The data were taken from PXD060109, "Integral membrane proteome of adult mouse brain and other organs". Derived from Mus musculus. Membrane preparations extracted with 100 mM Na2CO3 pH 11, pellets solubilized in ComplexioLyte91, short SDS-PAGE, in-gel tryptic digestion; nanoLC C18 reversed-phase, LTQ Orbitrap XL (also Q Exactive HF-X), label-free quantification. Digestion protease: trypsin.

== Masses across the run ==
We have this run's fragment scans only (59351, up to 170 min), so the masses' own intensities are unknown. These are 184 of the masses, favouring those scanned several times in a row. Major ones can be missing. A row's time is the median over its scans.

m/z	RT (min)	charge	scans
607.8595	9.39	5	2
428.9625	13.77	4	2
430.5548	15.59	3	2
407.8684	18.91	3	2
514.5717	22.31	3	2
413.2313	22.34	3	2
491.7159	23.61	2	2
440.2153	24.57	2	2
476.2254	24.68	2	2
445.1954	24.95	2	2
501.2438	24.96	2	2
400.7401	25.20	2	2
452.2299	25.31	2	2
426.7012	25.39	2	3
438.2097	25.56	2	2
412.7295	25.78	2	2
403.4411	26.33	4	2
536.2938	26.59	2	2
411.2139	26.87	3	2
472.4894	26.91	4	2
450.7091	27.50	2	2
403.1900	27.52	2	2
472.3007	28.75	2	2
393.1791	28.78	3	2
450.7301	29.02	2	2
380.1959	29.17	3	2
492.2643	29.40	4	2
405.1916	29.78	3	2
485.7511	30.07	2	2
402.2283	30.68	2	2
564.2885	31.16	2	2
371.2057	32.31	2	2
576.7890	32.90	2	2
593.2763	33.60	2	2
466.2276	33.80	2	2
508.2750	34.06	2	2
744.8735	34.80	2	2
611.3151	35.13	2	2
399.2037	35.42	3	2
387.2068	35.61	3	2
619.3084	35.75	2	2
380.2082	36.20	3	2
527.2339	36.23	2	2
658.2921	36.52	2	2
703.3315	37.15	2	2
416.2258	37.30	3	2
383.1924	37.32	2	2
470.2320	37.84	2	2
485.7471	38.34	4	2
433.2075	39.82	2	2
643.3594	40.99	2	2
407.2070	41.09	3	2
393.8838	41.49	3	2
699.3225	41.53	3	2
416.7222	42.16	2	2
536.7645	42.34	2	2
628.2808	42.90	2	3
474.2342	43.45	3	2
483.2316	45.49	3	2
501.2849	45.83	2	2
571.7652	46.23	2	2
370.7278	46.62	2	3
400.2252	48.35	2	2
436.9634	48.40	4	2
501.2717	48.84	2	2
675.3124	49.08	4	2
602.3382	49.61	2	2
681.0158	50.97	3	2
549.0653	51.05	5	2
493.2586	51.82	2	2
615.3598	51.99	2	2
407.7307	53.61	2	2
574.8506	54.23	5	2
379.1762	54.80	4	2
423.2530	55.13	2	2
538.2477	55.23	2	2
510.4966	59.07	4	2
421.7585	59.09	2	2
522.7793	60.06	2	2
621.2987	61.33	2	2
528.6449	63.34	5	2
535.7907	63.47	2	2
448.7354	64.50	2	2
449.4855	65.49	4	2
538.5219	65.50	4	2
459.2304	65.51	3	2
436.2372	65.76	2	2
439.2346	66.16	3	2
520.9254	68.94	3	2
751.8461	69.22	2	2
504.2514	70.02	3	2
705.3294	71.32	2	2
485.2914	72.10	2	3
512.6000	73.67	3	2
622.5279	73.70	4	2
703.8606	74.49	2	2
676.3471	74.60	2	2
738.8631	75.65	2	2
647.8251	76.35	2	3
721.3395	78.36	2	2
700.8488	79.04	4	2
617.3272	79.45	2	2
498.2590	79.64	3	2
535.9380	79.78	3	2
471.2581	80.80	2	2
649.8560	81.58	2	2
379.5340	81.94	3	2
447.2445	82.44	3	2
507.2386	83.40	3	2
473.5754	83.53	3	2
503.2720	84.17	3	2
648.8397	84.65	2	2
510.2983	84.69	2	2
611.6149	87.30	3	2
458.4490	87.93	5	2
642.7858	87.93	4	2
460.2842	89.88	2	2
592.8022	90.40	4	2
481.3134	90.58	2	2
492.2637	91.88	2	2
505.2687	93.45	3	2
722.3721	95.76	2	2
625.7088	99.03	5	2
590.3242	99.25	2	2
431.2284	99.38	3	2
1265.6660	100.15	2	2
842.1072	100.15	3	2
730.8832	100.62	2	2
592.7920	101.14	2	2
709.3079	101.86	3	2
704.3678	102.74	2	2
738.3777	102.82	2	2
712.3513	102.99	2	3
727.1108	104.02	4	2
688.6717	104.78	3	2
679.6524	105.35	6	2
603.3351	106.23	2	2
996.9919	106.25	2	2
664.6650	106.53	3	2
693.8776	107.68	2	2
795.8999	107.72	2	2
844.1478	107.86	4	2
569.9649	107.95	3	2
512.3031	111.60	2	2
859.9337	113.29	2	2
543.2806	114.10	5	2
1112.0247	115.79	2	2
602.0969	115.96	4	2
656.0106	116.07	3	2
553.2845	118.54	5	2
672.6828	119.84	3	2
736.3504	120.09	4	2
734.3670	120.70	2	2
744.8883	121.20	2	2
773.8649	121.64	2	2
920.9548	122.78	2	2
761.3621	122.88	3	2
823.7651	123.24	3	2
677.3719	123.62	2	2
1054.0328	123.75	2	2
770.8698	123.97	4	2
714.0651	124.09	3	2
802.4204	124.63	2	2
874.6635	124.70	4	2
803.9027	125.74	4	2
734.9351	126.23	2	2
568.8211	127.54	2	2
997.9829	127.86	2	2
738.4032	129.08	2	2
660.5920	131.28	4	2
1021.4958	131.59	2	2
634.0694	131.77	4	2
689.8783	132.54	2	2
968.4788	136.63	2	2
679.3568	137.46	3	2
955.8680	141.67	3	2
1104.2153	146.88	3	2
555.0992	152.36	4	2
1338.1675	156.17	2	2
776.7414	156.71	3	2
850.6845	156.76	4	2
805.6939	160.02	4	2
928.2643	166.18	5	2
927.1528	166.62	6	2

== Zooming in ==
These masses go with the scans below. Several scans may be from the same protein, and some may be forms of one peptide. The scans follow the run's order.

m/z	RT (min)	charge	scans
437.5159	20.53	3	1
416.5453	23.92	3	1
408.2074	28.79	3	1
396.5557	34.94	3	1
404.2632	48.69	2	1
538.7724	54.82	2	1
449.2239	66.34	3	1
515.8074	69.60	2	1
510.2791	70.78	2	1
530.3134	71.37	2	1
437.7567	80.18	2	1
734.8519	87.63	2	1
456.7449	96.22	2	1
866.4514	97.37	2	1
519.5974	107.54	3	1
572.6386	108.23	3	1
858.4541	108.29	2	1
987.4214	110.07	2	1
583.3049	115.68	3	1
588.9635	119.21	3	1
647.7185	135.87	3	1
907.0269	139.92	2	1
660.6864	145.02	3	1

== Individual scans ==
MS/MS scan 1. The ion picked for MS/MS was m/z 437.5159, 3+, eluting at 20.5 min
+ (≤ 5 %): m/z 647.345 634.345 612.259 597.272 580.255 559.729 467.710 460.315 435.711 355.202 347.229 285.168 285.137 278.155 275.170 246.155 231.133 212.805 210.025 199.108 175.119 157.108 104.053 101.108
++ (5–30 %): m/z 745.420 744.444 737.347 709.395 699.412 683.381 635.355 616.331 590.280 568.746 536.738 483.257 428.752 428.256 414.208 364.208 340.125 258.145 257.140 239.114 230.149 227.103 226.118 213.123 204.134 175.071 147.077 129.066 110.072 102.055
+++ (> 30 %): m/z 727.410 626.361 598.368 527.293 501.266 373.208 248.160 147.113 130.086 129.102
Labelled peaks:
| m/z | ion |
|---|---|
| 101.108 | imm. K |
| 102.055 | imm. E |
| 104.053 | imm. M |
| 110.072 | imm. H |
| 129.102 | y1-H2O |
| 130.086 | y1-NH3 |
| 147.077 | a2 |
| 147.113 | y1 |
| 175.071 | b2 |
| 278.155 | y2 |
| 340.125 | SDH internal |
| 435.711 | y8-CH4SO++ |
| 467.710 | y8++ |
| 536.738 | y10-CH4SO++ |
| 559.729 | y10-H2O++ |
| 568.746 | y10++ |
| 580.255 | y5-NH3 |
| 597.272 | y5 |
| 612.259 | y11++ |
Best hit: SSSDHEATAM(+15.99)MK
P(correct): 90%
Other possibilities: SSSDHEATAMM(+15.99)K [5%]
The fragments leave the site open.
Further peaks fit a co-eluting peptide: RQELVTK (2+, m/z 437.26): y2 248.160, b2 285.168, y3 347.229, b3 414.208, y4 460.315, b4 527.293, b5 626.361, b6 727.410

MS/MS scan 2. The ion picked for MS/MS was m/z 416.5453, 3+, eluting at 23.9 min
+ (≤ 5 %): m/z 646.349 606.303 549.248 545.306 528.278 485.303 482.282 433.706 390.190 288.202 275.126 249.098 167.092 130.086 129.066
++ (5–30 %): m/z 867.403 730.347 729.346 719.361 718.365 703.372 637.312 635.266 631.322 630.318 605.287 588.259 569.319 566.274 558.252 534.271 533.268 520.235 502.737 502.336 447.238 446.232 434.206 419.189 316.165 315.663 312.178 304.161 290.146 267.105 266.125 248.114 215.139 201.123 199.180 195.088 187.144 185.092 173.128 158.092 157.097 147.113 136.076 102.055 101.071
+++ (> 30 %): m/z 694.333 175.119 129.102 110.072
Labelled peaks:
| m/z | ion |
|---|---|
| 101.071 | imm. Q |
| 102.055 | imm. E |
| 158.092 | y1-NH3 |
| 175.119 | y1 |
| 290.146 | y2 |
| 419.189 | y3 |
| 520.235 | y4 |
| 635.266 | y5 |
Best hit: KVLSGQDTEDR
P(correct): 90%

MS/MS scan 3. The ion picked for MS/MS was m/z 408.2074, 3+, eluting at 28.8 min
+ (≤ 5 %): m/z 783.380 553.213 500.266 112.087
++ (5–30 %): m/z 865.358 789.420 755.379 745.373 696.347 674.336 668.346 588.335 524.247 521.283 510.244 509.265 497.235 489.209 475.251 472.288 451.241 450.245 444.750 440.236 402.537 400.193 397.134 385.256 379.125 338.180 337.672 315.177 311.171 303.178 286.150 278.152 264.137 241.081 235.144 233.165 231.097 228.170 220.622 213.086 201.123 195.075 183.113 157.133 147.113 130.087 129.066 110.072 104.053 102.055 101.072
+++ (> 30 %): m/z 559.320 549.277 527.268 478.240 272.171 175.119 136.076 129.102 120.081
Labelled peaks:
| m/z | ion |
|---|---|
| 101.072 | imm. Q |
| 110.072 | imm. H |
| 112.087 | imm. R-NH3 |
| 120.081 | imm. F |
| 136.076 | imm. Y |
| 175.119 | y1 |
| 220.622 | y3++ |
| 264.137 | y4++ |
| 286.150 | y2-NH3 |
| 303.178 | y2 |
| 315.177 | b3 |
| 337.672 | y5++ |
| 440.236 | y3 |
| 450.245 | a4 |
| 478.240 | b4 |
| 510.244 | y4-NH3 |
| 521.283 | a5 |
| 527.268 | y4 |
| 549.277 | b5 |
| 668.346 | a6 |
| 674.336 | y5 |
| 696.347 | b6 |
| 745.373 | y6 |
| 755.379 | a7 |
| 783.380 | b7 |
Best hit: RSAYAFSHQR
P(correct): 99%

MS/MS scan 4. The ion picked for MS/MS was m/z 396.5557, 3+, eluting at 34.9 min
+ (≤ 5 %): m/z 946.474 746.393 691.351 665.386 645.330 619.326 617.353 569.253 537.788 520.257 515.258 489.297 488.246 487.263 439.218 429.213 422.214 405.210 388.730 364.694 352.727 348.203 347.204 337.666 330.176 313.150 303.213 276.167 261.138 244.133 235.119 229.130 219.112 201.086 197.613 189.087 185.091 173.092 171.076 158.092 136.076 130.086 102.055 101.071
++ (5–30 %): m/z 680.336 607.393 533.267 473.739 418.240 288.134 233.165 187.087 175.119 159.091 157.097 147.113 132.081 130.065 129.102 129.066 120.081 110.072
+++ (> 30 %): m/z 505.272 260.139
Labelled peaks:
| m/z | ion |
|---|---|
| 101.071 | imm. Q |
| 102.055 | imm. E |
| 158.092 | y1-NH3 |
| 159.091 | imm. W |
| 175.119 | y1 |
| 303.213 | y2 |
| 364.694 | y5-H2O++ |
| 429.213 | y6-H2O++ |
| 473.739 | y7++ |
| 489.297 | y3 |
| 537.788 | y8++ |
| 617.353 | y4 |
| 746.393 | y5 |
| 946.474 | y7 |
Best hit: LKAEEQWKR
P(correct): 90%
Further peaks fit a co-eluting peptide: TWSATAR (2+, m/z 396.70): b2 288.134, y3 347.204, y4 418.240, y5 505.272, y6 691.351

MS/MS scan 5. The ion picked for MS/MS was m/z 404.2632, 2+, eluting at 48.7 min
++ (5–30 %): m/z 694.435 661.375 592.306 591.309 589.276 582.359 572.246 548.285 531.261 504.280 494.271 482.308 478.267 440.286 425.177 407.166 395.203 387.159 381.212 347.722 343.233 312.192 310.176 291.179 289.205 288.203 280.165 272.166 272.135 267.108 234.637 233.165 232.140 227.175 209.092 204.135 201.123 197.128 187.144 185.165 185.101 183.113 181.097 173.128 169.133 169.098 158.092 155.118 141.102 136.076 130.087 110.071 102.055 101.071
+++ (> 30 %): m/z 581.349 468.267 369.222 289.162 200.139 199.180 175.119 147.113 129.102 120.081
Labelled peaks:
| m/z | ion |
|---|---|
| 110.071 | imm. H |
| 158.092 | y1-NH3 |
| 175.119 | y1 |
| 199.180 | a2 |
| 227.175 | b2 |
| 232.140 | y2 |
| 234.637 | y4++ |
| 291.179 | y5++ |
| 347.722 | y6++ |
| 468.267 | y4 |
| 581.349 | y5 |
| 694.435 | y6 |
Best hit: LLLVHGR
P(correct): 95%
Further peaks fit a co-eluting peptide: THGVVIQPAYK (3+, m/z 404.90): y1 147.113, y2 310.176, y3 381.212, b4 395.203, y4 478.267, b5 494.271

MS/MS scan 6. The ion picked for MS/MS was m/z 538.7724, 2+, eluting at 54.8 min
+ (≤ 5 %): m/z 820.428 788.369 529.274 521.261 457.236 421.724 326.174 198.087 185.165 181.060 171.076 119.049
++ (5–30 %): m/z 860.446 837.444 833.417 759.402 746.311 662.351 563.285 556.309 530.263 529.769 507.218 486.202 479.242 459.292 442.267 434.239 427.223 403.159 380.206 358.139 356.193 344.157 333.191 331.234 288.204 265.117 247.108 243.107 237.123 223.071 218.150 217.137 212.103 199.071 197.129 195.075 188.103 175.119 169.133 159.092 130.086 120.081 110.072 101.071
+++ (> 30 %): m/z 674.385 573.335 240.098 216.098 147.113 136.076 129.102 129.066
Labelled peaks:
| m/z | ion |
|---|---|
| 101.071 | imm. Q |
| 129.102 | y1-H2O |
| 130.086 | y1-NH3 |
| 136.076 | imm. Y |
| 147.113 | y1 |
| 188.103 | TN-CO internal |
| 198.087 | TN-H2O internal |
| 212.103 | a2 |
| 216.098 | TN internal |
| 218.150 | y2 |
| 223.071 | b2-NH3 |
| 237.123 | YT-CO internal |
| 240.098 | b2 |
| 243.107 | NQ internal |
| 247.108 | YT-H2O internal |
| 265.117 | YT internal |
| 331.234 | y3 |
| 344.157 | TNQ internal |
| 356.193 | NQL internal |
| 403.159 | b3 |
| 442.267 | y4-NH3 |
| 459.292 | y4 |
| 486.202 | b4-H2O |
| 507.218 | QYTN internal |
| 529.769 | prec-H2O++ |
| 530.263 | prec-NH3++ |
| 556.309 | y5-NH3 |
| 573.335 | y5 |
| 674.385 | y6 |
| 746.311 | b6 |
| 837.444 | y7 |
Best hit: (-17.03)-QQYTNQLAK
P(correct): 99%

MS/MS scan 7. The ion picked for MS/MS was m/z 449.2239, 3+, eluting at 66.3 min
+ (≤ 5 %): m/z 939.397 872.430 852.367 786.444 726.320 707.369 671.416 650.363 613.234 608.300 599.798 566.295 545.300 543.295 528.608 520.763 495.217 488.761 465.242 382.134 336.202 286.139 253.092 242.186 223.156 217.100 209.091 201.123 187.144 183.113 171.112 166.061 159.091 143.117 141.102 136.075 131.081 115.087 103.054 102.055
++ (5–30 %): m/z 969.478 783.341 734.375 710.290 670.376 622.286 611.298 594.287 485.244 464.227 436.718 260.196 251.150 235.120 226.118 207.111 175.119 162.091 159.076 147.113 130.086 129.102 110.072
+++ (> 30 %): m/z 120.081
Labelled peaks:
| m/z | ion |
|---|---|
| 110.072 | imm. H |
| 120.081 | imm. F |
| 129.102 | y1-H2O |
| 130.086 | y1-NH3 |
| 131.081 | SA-CO internal |
| 147.113 | y1 |
| 159.076 | SA internal |
| 207.111 | a2 |
| 217.100 | b2-H2O |
| 223.156 | HL-CO internal |
| 235.120 | PH internal |
| 242.186 | y2-H2O |
| 251.150 | HL internal |
| 260.196 | y2 |
| 436.718 | y7++ |
| 485.244 | y8++ |
| 520.763 | y9++ |
| 599.798 | y11++ |
| 611.298 | b6 |
| 622.286 | y5 |
| 710.290 | PHLC(+57.02)SD internal |
| 872.430 | y7 |
| 969.478 | y8 |
Best hit: FSAAPHLC(+57.02)SDLK
P(correct): 99%

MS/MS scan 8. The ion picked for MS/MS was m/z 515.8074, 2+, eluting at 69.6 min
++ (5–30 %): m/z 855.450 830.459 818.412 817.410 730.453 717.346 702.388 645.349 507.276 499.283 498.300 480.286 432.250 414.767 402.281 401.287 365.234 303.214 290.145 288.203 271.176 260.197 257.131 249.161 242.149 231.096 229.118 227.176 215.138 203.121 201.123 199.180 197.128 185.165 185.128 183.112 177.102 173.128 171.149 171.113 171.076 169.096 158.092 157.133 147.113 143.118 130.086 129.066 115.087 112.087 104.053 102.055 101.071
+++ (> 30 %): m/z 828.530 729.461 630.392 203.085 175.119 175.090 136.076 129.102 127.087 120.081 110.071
Labelled peaks:
| m/z | ion |
|---|---|
| 104.053 | imm. M |
| 112.087 | imm. R-NH3 |
| 158.092 | y1-NH3 |
| 175.090 | a2 |
| 175.119 | y1 |
| 201.123 | DL-CO internal |
| 203.085 | b2 |
| 229.118 | DL internal |
| 303.214 | y2 |
| 365.234 | y6++ |
| 402.281 | y3 |
| 414.767 | y7++ |
| 480.286 | y8++ |
| 630.392 | y5 |
| 729.461 | y6 |
| 828.530 | y7 |
Best hit: AMVVDLVKR
P(correct): 99%

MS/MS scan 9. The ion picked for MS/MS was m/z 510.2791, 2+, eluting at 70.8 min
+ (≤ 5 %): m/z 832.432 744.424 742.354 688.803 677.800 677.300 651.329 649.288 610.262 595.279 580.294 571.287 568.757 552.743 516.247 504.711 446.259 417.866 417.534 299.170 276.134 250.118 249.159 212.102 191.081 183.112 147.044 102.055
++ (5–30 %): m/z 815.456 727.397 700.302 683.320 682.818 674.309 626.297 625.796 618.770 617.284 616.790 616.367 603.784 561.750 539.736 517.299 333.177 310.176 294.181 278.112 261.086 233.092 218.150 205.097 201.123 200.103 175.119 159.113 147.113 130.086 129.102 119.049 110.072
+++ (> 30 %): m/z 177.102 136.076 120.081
Labelled peaks:
| m/z | ion |
|---|---|
| 120.081 | imm. F |
| 129.102 | y1-H2O |
| 130.086 | y1-NH3 |
| 147.113 | y1 |
| 177.102 | a2 |
| 201.123 | y2-NH3 |
| 205.097 | b2 |
| 218.150 | y2 |
| 276.134 | b3 |
| 299.170 | AQV internal |
| 333.177 | y3 |
| 446.259 | y4 |
| 517.299 | y5 |
| 616.367 | y6 |
| 727.397 | y7-NH3 |
| 744.424 | y7 |
| 815.456 | y8 |
Best hit: GFAQVAIDAK
P(correct): 99%

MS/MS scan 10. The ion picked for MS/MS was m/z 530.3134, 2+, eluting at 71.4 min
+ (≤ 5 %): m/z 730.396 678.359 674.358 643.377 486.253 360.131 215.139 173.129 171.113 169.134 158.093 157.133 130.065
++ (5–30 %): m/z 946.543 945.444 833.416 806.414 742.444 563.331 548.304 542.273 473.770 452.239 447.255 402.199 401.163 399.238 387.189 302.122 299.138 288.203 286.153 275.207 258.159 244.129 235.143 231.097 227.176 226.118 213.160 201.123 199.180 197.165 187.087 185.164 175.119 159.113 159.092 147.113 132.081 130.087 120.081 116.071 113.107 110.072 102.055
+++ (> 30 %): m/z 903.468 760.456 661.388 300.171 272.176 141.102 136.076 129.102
Labelled peaks:
| m/z | ion |
|---|---|
| 129.102 | y1-H2O |
| 130.087 | y1-NH3 |
| 147.113 | y1 |
| 159.092 | imm. W |
| 272.176 | a2 |
| 275.207 | y2 |
| 300.171 | b2 |
| 387.189 | LTGD internal |
| 399.238 | b3 |
| 402.199 | TGDK internal |
| 447.255 | y4 |
| 473.770 | y8++ |
| 548.304 | y5 |
| 643.377 | y6-H2O |
| 661.388 | y6 |
| 742.444 | y7-H2O |
| 760.456 | y7 |
| 946.543 | y8 |
Best hit: IWVLTGDKK
P(correct): 99%

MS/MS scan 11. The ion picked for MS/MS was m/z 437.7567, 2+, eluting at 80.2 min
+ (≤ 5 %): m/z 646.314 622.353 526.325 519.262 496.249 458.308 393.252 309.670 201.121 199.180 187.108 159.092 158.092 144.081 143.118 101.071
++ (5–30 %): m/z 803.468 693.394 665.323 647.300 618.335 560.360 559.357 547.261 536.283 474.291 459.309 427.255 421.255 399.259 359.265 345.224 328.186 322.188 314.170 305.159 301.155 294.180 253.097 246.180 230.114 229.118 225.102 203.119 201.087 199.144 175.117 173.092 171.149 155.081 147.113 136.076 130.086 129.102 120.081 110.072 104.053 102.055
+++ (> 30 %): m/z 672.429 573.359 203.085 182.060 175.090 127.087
Relative to scan 8, the neutral mass is about 156.10 Da lighter. Recurring here: scan 8's b2. Shifted by that mass: scan 8's y2 to 147.113 (y1 here), y3 to 246.180 (y2 here), y5 to 474.291 (y4 here), y6 to 573.359 (y5 here), y7 to 672.429 (y6 here).
Labelled peaks:
| m/z | ion |
|---|---|
| 104.053 | imm. M |
| 129.102 | y1-H2O |
| 130.086 | y1-NH3 |
| 147.113 | y1 |
| 175.090 | a2 |
| 203.085 | b2 |
| 246.180 | y2 |
| 328.186 | VDL internal |
| 359.265 | y3 |
| 427.255 | VVDL internal |
| 474.291 | y4 |
| 573.359 | y5 |
| 672.429 | y6 |
| 803.468 | y7 |
Best hit: AMVVDLVK
P(correct): 99%
Further peaks fit a co-eluting peptide: AELTLGLR (2+, m/z 436.76): y1 175.117, b2 201.087, b3 314.170, y3 345.224, y4 458.308, y5 559.357

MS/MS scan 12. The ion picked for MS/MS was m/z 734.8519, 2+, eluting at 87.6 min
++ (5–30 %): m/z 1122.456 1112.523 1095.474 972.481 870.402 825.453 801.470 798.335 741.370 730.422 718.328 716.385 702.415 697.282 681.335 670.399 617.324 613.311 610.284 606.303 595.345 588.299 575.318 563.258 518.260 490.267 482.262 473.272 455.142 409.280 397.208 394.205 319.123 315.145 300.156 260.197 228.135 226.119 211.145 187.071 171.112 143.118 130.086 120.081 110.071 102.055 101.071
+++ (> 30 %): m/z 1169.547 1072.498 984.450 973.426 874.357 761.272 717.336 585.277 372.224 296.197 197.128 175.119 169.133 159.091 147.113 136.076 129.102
Labelled peaks:
| m/z | ion |
|---|---|
| 101.071 | imm. Q |
| 102.055 | imm. E |
| 120.081 | imm. F |
| 136.076 | imm. Y |
| 143.118 | a2 |
| 159.091 | imm. W |
| 171.112 | b2 |
| 175.119 | y1 |
| 613.311 | y5 |
| 741.370 | y7 |
| 870.402 | y8 |
| 984.450 | b10 |
| 1095.474 | y10-NH3 |
| 1112.523 | y10 |
Best hit: AVWQNEGAGAFYR
P(correct): 99%

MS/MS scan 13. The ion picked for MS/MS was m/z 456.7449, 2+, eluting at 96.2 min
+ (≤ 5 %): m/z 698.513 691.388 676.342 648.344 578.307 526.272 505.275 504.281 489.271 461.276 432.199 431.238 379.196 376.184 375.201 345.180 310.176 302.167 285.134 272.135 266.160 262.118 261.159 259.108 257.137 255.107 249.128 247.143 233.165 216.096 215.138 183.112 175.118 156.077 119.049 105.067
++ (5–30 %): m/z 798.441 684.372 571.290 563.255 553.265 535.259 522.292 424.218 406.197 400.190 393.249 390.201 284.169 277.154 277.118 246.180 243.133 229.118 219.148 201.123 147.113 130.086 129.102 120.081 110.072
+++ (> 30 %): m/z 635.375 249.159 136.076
Labelled peaks:
| m/z | ion |
|---|---|
| 120.081 | imm. F |
| 129.102 | y1-H2O |
| 130.086 | y1-NH3 |
| 136.076 | imm. Y |
| 147.113 | y1 |
| 201.123 | a2 |
| 229.118 | b2 |
| 310.176 | y2 |
| 375.201 | LFN internal |
| 424.218 | y3 |
| 461.276 | a4 |
| 489.271 | b4 |
| 571.290 | y4 |
| 684.372 | y5 |
Best hit: DLLFNYK
P(correct): 99%
Further peaks fit a co-eluting peptide: DRQYLLFFHK (3+, m/z 456.25): b2 272.135, y3 431.238, b4 563.255, y4 578.307, b5 676.342, y5 691.388

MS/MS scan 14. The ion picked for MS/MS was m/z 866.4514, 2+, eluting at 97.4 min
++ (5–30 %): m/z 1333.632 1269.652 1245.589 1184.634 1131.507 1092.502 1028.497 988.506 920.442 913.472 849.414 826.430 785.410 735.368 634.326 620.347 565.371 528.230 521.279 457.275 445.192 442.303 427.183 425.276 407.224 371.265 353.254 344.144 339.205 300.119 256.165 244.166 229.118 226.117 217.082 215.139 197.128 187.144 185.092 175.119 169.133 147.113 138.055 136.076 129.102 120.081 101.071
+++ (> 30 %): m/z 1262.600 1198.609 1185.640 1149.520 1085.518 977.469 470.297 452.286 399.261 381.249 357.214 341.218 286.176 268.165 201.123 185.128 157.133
Labelled peaks:
| m/z | ion |
|---|---|
| 129.102 | y1-H2O |
| 147.113 | y1 |
| 157.133 | a2 |
| 185.128 | b2 |
| 187.144 | IT-CO internal |
| 197.128 | IT-H2O internal |
| 215.139 | IT internal |
| 268.165 | b3-H2O |
| 286.176 | b3 |
| 371.265 | a4 |
| 381.249 | b4-H2O |
| 399.261 | b4 |
| 442.303 | a5 |
| 452.286 | b5-H2O |
| 457.275 | y4-CH4SO |
| 470.297 | b5 |
| 521.279 | y4 |
| 565.371 | b6-H2O |
| 620.347 | y5 |
| 735.368 | y6 |
| 785.410 | y7-CH4SO |
| 849.414 | y7 |
| 913.472 | y9-CH4SO |
| 920.442 | y8 |
| 977.469 | y9 |
| 1028.497 | y10-CH4SO |
| 1085.518 | y11-CH4SO |
| 1092.502 | y10 |
| 1131.507 | y11-H2O |
| 1149.520 | y11 |
| 1198.609 | y12-CH4SO |
| 1245.589 | y12-NH3 |
| 1262.600 | y12 |
| 1333.632 | y13 |
Best hit: AITLAIGDGANDVNM(+15.99)IK
P(correct): 99%

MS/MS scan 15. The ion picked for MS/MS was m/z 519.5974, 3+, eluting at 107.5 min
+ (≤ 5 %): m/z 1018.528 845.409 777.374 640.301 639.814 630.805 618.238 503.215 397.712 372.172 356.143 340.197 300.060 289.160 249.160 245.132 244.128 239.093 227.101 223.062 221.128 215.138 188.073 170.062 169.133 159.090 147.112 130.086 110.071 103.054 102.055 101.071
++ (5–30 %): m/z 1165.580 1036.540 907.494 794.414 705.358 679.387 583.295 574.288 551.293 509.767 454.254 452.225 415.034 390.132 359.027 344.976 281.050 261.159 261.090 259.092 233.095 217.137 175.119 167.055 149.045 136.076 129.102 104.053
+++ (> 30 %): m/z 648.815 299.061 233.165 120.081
Labelled peaks:
| m/z | ion |
|---|---|
| 102.055 | imm. E |
| 104.053 | imm. M |
| 120.081 | imm. F |
| 136.076 | imm. Y |
| 175.119 | y1 |
| 217.137 | IM-CO internal |
| 233.095 | ME-CO internal |
| 233.165 | a2 |
| 244.128 | DK internal |
| 245.132 | IM internal |
| 259.092 | EE internal |
| 261.090 | ME internal |
| 261.159 | b2 |
| 289.160 | y2 |
| 340.197 | y5++ |
| 390.132 | MEE internal |
| 397.712 | y6++ |
| 452.225 | y3 |
| 454.254 | y7++ |
| 503.215 | IMEE internal |
| 509.767 | y8-H2O++ |
| 551.293 | y4 |
| 574.288 | y9-H2O++ |
| 583.295 | y9++ |
| 639.814 | y10-H2O++ |
| 640.301 | y10-NH3++ |
| 648.815 | y10++ |
| 679.387 | y5 |
| 705.358 | y11++ |
| 794.414 | y6 |
| 907.494 | y7 |
| 1018.528 | y8-H2O |
| 1036.540 | y8 |
| 1165.580 | y9 |
Best hit: FIMEELDKVYNR
P(correct): 99%

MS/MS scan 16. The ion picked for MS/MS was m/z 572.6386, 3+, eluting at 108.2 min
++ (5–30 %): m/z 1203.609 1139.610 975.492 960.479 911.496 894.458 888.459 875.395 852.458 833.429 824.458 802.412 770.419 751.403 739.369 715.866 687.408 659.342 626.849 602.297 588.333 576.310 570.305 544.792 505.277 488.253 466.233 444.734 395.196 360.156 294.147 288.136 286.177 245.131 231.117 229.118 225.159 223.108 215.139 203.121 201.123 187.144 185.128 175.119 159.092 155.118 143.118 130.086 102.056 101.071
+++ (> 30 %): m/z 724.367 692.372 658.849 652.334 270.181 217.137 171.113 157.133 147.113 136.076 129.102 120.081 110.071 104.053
Compared with scan 14, this peptide measures about 15.99 Da lighter. Recurring here: that scan's b2, b3 and y1. Moved by the same mass: scan 14's y4 to 505.277, y7 to 833.429.
Labelled peaks:
| m/z | ion |
|---|---|
| 104.053 | imm. M |
| 129.102 | y1-H2O |
| 130.086 | y1-NH3 |
| 147.113 | y1 |
| 157.133 | a2 |
| 185.128 | b2 |
| 286.177 | b3 |
| 488.253 | y4-NH3 |
| 505.277 | y4 |
| 715.866 | y14++ |
| 833.429 | y7 |
Best hit: AITLAIGDGANDVNMIK
P(correct): 90%

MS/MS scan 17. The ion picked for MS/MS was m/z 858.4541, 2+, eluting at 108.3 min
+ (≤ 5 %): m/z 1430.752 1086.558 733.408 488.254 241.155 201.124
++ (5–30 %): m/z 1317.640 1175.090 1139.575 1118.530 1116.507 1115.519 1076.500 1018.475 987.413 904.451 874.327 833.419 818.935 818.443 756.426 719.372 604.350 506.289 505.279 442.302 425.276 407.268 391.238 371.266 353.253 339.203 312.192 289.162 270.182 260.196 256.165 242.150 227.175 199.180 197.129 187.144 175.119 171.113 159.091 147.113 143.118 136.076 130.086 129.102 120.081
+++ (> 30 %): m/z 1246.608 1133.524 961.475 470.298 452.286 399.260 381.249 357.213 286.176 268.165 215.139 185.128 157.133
The same neutral mass as scan 16, in a different charge state and at about the same time. Recurring here: that scan's b2, b3, y1, y4 and y7.
Labelled peaks:
| m/z | ion |
|---|---|
| 129.102 | y1-H2O |
| 130.086 | y1-NH3 |
| 143.118 | IG-CO internal |
| 147.113 | y1 |
| 157.133 | a2 |
| 171.113 | IG internal |
| 185.128 | b2 |
| 187.144 | IT-CO internal |
| 197.129 | IT-H2O internal |
| 215.139 | IT internal |
| 242.150 | AIG internal |
| 260.196 | y2 |
| 268.165 | b3-H2O |
| 286.176 | b3 |
| 371.266 | a4 |
| 381.249 | b4-H2O |
| 391.238 | y3 |
| 399.260 | b4 |
| 442.302 | a5 |
| 452.286 | b5-H2O |
| 470.298 | b5 |
| 488.254 | y4-NH3 |
| 505.279 | y4 |
| 604.350 | y5 |
| 719.372 | y6 |
| 833.419 | y7 |
| 904.451 | y8 |
| 961.475 | y9 |
| 1076.500 | y10 |
| 1115.519 | y11-H2O |
| 1116.507 | y11-NH3 |
| 1133.524 | y11 |
| 1246.608 | y12 |
| 1317.640 | y13 |
Best hit: AITLAIGDGANDVNMIK
P(correct): 99%

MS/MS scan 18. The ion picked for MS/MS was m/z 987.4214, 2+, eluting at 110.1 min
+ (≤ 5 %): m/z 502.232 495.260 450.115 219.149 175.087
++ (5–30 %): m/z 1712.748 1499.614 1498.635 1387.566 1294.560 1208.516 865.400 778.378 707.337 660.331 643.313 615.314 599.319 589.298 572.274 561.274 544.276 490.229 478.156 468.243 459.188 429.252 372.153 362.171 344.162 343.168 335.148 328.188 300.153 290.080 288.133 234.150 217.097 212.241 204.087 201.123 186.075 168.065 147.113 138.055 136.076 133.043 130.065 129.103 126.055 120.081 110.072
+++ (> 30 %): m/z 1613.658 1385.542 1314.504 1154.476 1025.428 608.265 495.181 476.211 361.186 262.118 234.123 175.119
Labelled peaks:
| m/z | ion |
|---|---|
| 120.081 | imm. F |
| 133.043 | imm. C(cam) |
| 175.119 | y1 |
| 234.123 | a2 |
| 262.118 | b2 |
| 290.080 | C(+57.02)E internal |
| 300.153 | DLA internal |
| 328.188 | VDL internal |
| 335.148 | y2 |
| 344.162 | b3-NH3 |
| 361.186 | b3 |
| 362.171 | FVD internal |
| 459.188 | b4-NH3 |
| 476.211 | b4 |
| 478.156 | y3-NH3 |
| 495.181 | y3 |
| 572.274 | b5-NH3 |
| 589.298 | b5 |
| 608.265 | y4 |
| 643.313 | b6-NH3 |
| 660.331 | b6 |
| 707.337 | y5 |
| 778.378 | y6 |
| 865.400 | y7 |
| 1025.428 | y8 |
| 1154.476 | y9 |
| 1314.504 | y10 |
| 1385.542 | y11 |
| 1498.635 | y12 |
| 1613.658 | y13 |
Best hit: NFVDLAC(+57.02)EC(+57.02)SAVIC(+57.02)C(+57.02)R
P(correct): 99%

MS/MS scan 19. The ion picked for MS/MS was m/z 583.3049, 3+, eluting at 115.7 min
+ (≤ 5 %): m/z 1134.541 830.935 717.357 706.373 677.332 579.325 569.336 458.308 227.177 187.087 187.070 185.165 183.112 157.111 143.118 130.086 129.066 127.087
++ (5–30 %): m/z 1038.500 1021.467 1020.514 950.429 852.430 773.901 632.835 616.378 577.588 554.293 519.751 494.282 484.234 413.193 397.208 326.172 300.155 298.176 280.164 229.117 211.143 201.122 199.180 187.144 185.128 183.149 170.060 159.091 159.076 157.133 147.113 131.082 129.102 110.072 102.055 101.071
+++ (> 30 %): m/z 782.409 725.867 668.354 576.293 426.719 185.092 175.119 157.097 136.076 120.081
Labelled peaks:
| m/z | ion |
|---|---|
| 102.055 | imm. E |
| 131.082 | GT-CO internal |
| 136.076 | imm. Y |
| 157.097 | a2 |
| 157.133 | AI-CO internal |
| 159.076 | GT internal |
| 175.119 | y1 |
| 183.149 | PL-CO internal |
| 185.092 | b2 |
| 185.128 | AI internal |
| 187.070 | DA internal |
| 199.180 | II-CO internal |
| 201.122 | LD-CO internal |
| 211.143 | PL internal |
| 227.177 | II internal |
| 229.117 | LD internal |
| 280.164 | b3-H2O |
| 298.176 | b3 |
| 300.155 | LDA internal |
| 326.172 | PLD internal |
| 397.208 | PLDA internal |
| 426.719 | y7++ |
| 494.282 | y3 |
| 519.751 | y9++ |
| 554.293 | y15+++ |
| 576.293 | y10++ |
| 632.835 | y11++ |
| 668.354 | y12++ |
| 677.332 | y5-NH3 |
| 717.357 | y13-NH3++ |
| 725.867 | y13++ |
| 773.901 | y14-NH3++ |
| 782.409 | y14++ |
| 830.935 | y15++ |
| 852.430 | y7 |
| 950.429 | y8-NH3 |
| 1021.467 | y9-NH3 |
| 1038.500 | y9 |
Best hit: SPLDAIIADGTAEYRR
P(correct): 99%

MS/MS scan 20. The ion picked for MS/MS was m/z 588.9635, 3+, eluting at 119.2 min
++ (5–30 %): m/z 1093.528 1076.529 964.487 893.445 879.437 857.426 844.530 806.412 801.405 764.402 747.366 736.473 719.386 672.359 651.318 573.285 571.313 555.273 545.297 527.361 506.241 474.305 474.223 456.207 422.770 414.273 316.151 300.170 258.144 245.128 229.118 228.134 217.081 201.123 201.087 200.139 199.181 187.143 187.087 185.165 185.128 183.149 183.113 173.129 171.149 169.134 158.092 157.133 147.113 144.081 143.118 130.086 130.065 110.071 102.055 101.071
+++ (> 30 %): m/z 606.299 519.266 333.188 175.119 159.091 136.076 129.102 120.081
Labelled peaks:
| m/z | ion |
|---|---|
| 102.055 | imm. E |
| 158.092 | y1-NH3 |
| 159.091 | imm. W |
| 173.129 | LS-CO internal |
| 175.119 | y1 |
| 183.113 | LS-H2O internal |
| 201.087 | EA internal |
| 201.123 | LS internal |
| 217.081 | SE internal |
| 229.118 | EV internal |
| 258.144 | b3 |
| 316.151 | SEV internal |
| 333.188 | y3 |
| 456.207 | b5-H2O |
| 474.223 | b5 |
| 519.266 | y4 |
| 555.273 | b6-H2O |
| 573.285 | b6 |
| 606.299 | y5 |
| 672.359 | b7 |
| 719.386 | y6 |
| 801.405 | b8 |
| 806.412 | y7 |
| 893.445 | y8 |
| 964.487 | y9 |
| 1093.528 | y10 |
Best hit: SGLSEVVEASSLSWGTR
P(correct): 99%

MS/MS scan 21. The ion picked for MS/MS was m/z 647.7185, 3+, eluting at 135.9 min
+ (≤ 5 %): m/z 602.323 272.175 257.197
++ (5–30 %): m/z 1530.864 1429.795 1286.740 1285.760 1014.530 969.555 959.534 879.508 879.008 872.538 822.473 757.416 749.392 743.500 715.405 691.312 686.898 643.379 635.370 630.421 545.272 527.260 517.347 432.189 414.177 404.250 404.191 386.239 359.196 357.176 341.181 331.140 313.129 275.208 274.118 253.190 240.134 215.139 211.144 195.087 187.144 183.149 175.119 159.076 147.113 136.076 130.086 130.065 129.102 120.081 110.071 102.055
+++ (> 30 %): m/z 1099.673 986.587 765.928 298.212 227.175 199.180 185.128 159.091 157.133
Labelled peaks:
| m/z | ion |
|---|---|
| 102.055 | imm. E |
| 129.102 | y1-H2O |
| 130.086 | y1-NH3 |
| 147.113 | y1 |
| 157.133 | a2 |
| 159.076 | TG internal |
| 159.091 | imm. W |
| 185.128 | b2 |
| 187.144 | IT-CO internal |
| 199.180 | LI-CO internal |
| 215.139 | IT internal |
| 227.175 | LI internal |
| 257.197 | y2-H2O |
| 274.118 | SW internal |
| 275.208 | y2 |
| 298.212 | b3 |
| 313.129 | GSW-H2O internal |
| 331.140 | GSW internal |
| 357.176 | LNE internal |
| 386.239 | y3-H2O |
| 404.250 | y3 |
| 432.189 | TGSW internal |
| 630.421 | y5 |
| 643.379 | y10++ |
| 686.898 | y11++ |
| 715.405 | y12++ |
| 743.500 | y6 |
| 757.416 | y13-NH3++ |
| 765.928 | y13++ |
| 822.473 | y14++ |
| 872.538 | y7 |
| 879.008 | y15++ |
| 879.508 | y15++ isotope |
| 969.555 | y8-NH3 |
| 986.587 | y8 |
| 1099.673 | y9 |
| 1285.760 | y10 |
| 1429.795 | y12 |
| 1530.864 | y13 |
Best hit: ALIITGSWLNEILLEKK
P(correct): 99%

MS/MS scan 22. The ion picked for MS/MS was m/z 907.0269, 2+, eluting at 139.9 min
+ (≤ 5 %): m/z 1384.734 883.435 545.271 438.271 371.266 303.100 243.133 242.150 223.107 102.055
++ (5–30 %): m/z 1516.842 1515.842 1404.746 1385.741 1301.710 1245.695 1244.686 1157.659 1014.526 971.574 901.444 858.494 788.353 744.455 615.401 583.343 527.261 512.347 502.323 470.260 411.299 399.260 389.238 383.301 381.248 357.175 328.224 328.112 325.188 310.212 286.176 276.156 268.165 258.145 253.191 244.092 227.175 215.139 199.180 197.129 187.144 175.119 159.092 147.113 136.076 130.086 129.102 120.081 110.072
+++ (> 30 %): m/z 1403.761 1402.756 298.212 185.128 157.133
Compared with scan 21, the neutral mass is about 128.09 Da lighter. Shared peaks include scan 21's b2, b3 and y1. Shifted by that mass: scan 21's y3 to 276.156 (y2 here), y5 to 502.323 (y4 here), y6 to 615.401 (y5 here), y7 to 744.455 (y6 here), y8 to 858.494 (y7 here).
Labelled peaks:
| m/z | ion |
|---|---|
| 102.055 | imm. E |
| 129.102 | y1-H2O |
| 130.086 | y1-NH3 |
| 147.113 | y1 |
| 157.133 | a2 |
| 159.092 | imm. W |
| 185.128 | b2 |
| 187.144 | IT-CO internal |
| 197.129 | IT-H2O internal |
| 199.180 | LI-CO internal |
| 215.139 | IT internal |
| 227.175 | LI internal |
| 243.133 | EI internal |
| 244.092 | NE internal |
| 258.145 | y2-H2O |
| 276.156 | y2 |
| 298.212 | b3 |
| 310.212 | IIT-H2O internal |
| 328.224 | IIT internal |
| 357.175 | LNE internal |
| 383.301 | a4 |
| 389.238 | y3 |
| 411.299 | b4 |
| 470.260 | LNEI internal |
| 502.323 | y4 |
| 512.347 | b5 |
| 615.401 | y5 |
| 744.455 | y6 |
| 858.494 | y7 |
| 971.574 | y8 |
| 1157.659 | y9 |
| 1244.686 | y10 |
| 1245.695 | y10 isotope |
| 1301.710 | y11 |
| 1384.734 | y12-H2O |
| 1385.741 | y12-NH3 |
| 1402.756 | y12 |
| 1403.761 | y12 isotope |
| 1515.842 | y13 |
| 1516.842 | y13 isotope |
Best hit: ALIITGSWLNEILLEK
P(correct): 99%

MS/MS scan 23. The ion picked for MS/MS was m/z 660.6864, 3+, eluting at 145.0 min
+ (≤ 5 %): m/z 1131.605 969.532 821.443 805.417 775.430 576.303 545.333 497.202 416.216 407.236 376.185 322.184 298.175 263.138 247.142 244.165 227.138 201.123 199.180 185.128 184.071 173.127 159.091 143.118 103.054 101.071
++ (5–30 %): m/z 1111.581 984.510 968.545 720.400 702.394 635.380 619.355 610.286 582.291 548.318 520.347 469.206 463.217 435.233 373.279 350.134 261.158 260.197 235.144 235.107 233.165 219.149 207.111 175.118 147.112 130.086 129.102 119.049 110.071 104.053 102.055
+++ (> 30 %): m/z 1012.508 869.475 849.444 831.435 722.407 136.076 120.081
Labelled peaks:
| m/z | ion |
|---|---|
| 102.055 | imm. E |
| 110.071 | imm. H |
| 120.081 | imm. F |
| 129.102 | y1-H2O |
| 130.086 | y1-NH3 |
| 136.076 | imm. Y |
| 147.112 | y1 |
| 185.128 | IA internal |
| 207.111 | FS-CO internal |
| 219.149 | VF-CO internal |
| 227.138 | b2 |
| 233.165 | FL-CO internal |
| 235.107 | FS internal |
| 235.144 | YV-CO internal |
| 247.142 | VF internal |
| 260.197 | y2 |
| 261.158 | FL internal |
| 263.138 | YV internal |
| 298.175 | b3 |
| 322.184 | IAH internal |
| 350.134 | FSD internal |
| 373.279 | y3 |
| 376.185 | DFL internal |
| 407.236 | a4 |
| 416.216 | b8-H2O++ |
| 435.233 | b4 |
| 463.217 | SDFL internal |
| 497.202 | FSDF internal |
| 520.347 | y4 |
| 548.318 | b5 |
| 619.355 | b6 |
| 635.380 | y5 |
| 702.394 | b7-H2O |
| 720.400 | b7 |
| 722.407 | y6 |
| 831.435 | b8-H2O |
| 849.444 | b8 |
| 869.475 | y7 |
| 968.545 | y8 |
| 984.510 | a9 |
| 1012.508 | b9 |
| 1111.581 | b10 |
| 1131.605 | y9 |
Best hit: (+42.01)-AIAHLATEYVFSDFLLK
P(correct): 99%

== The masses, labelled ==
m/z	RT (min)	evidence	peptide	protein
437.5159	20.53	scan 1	SSSDHEATAM(+15.99)MK (site uncertain)	Atad1
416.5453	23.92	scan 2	KVLSGQDTEDR	Sft2d2
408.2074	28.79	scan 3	RSAYAFSHQR	Atp8b1
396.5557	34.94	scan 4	LKAEEQWKR	Atp8b1
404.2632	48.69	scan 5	LLLVHGR	Atp8b1 (or a close relative)
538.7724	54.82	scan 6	(-17.03)-QQYTNQLAK	Stx7
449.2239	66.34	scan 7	FSAAPHLC(+57.02)SDLK	Panx1
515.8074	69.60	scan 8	AMVVDLVKR	Atp8b1
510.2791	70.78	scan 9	GFAQVAIDAK	Tmem68
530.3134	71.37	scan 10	IWVLTGDKK	Atp8b1
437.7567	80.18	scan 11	AMVVDLVK	Atp8b1
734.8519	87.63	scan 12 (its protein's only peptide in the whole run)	AVWQNEGAGAFYR	Slc25a28 (rests on one peptide)
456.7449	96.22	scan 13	DLLFNYK	Atp8b1
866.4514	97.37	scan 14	AITLAIGDGANDVNM(+15.99)IK	Atp8b1
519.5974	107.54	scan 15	FIMEELDKVYNR	Panx1
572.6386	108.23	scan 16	AITLAIGDGANDVNMIK	Atp8b1
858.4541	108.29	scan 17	AITLAIGDGANDVNMIK	Atp8b1
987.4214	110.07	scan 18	NFVDLAC(+57.02)EC(+57.02)SAVIC(+57.02)C(+57.02)R	Atp8b1
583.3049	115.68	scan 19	SPLDAIIADGTAEYRR	Atp8b1
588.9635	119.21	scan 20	SGLSEVVEASSLSWGTR	Sft2d2
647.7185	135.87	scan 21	ALIITGSWLNEILLEKK	Atp8b1
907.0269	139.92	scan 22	ALIITGSWLNEILLEK	Atp8b1
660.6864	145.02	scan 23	(+42.01)-AIAHLATEYVFSDFLLK	Panx1

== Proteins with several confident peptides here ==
- Scans 2 and 20: 2 peptides of Vesicle transport protein SFT2B (Sft2d2, Q8VD57). These scans cover residues 6-33 of its 159 residues.
- Scans 3, 4, 5, 8, 10, 11, 13, 14, 16, 17, 18, 19, 21 and 22: 12 peptides of Phospholipid-transporting ATPase IC (Atp8b1, Q148W0). These scans cover residues 728-736, 798-814, 852-867, 874-882, 886-902, 935-941, 1025-1031, 1185-1193, 1206-1215 and 1232-1247 of its 1251 residues. 1 of the peptides could also come from a close relative.
- Scans 7, 15 and 23: 3 peptides of Pannexin-1 (Panx1, Q9JIP4). These scans cover residues 2-18 and 129-152 of its 426 residues.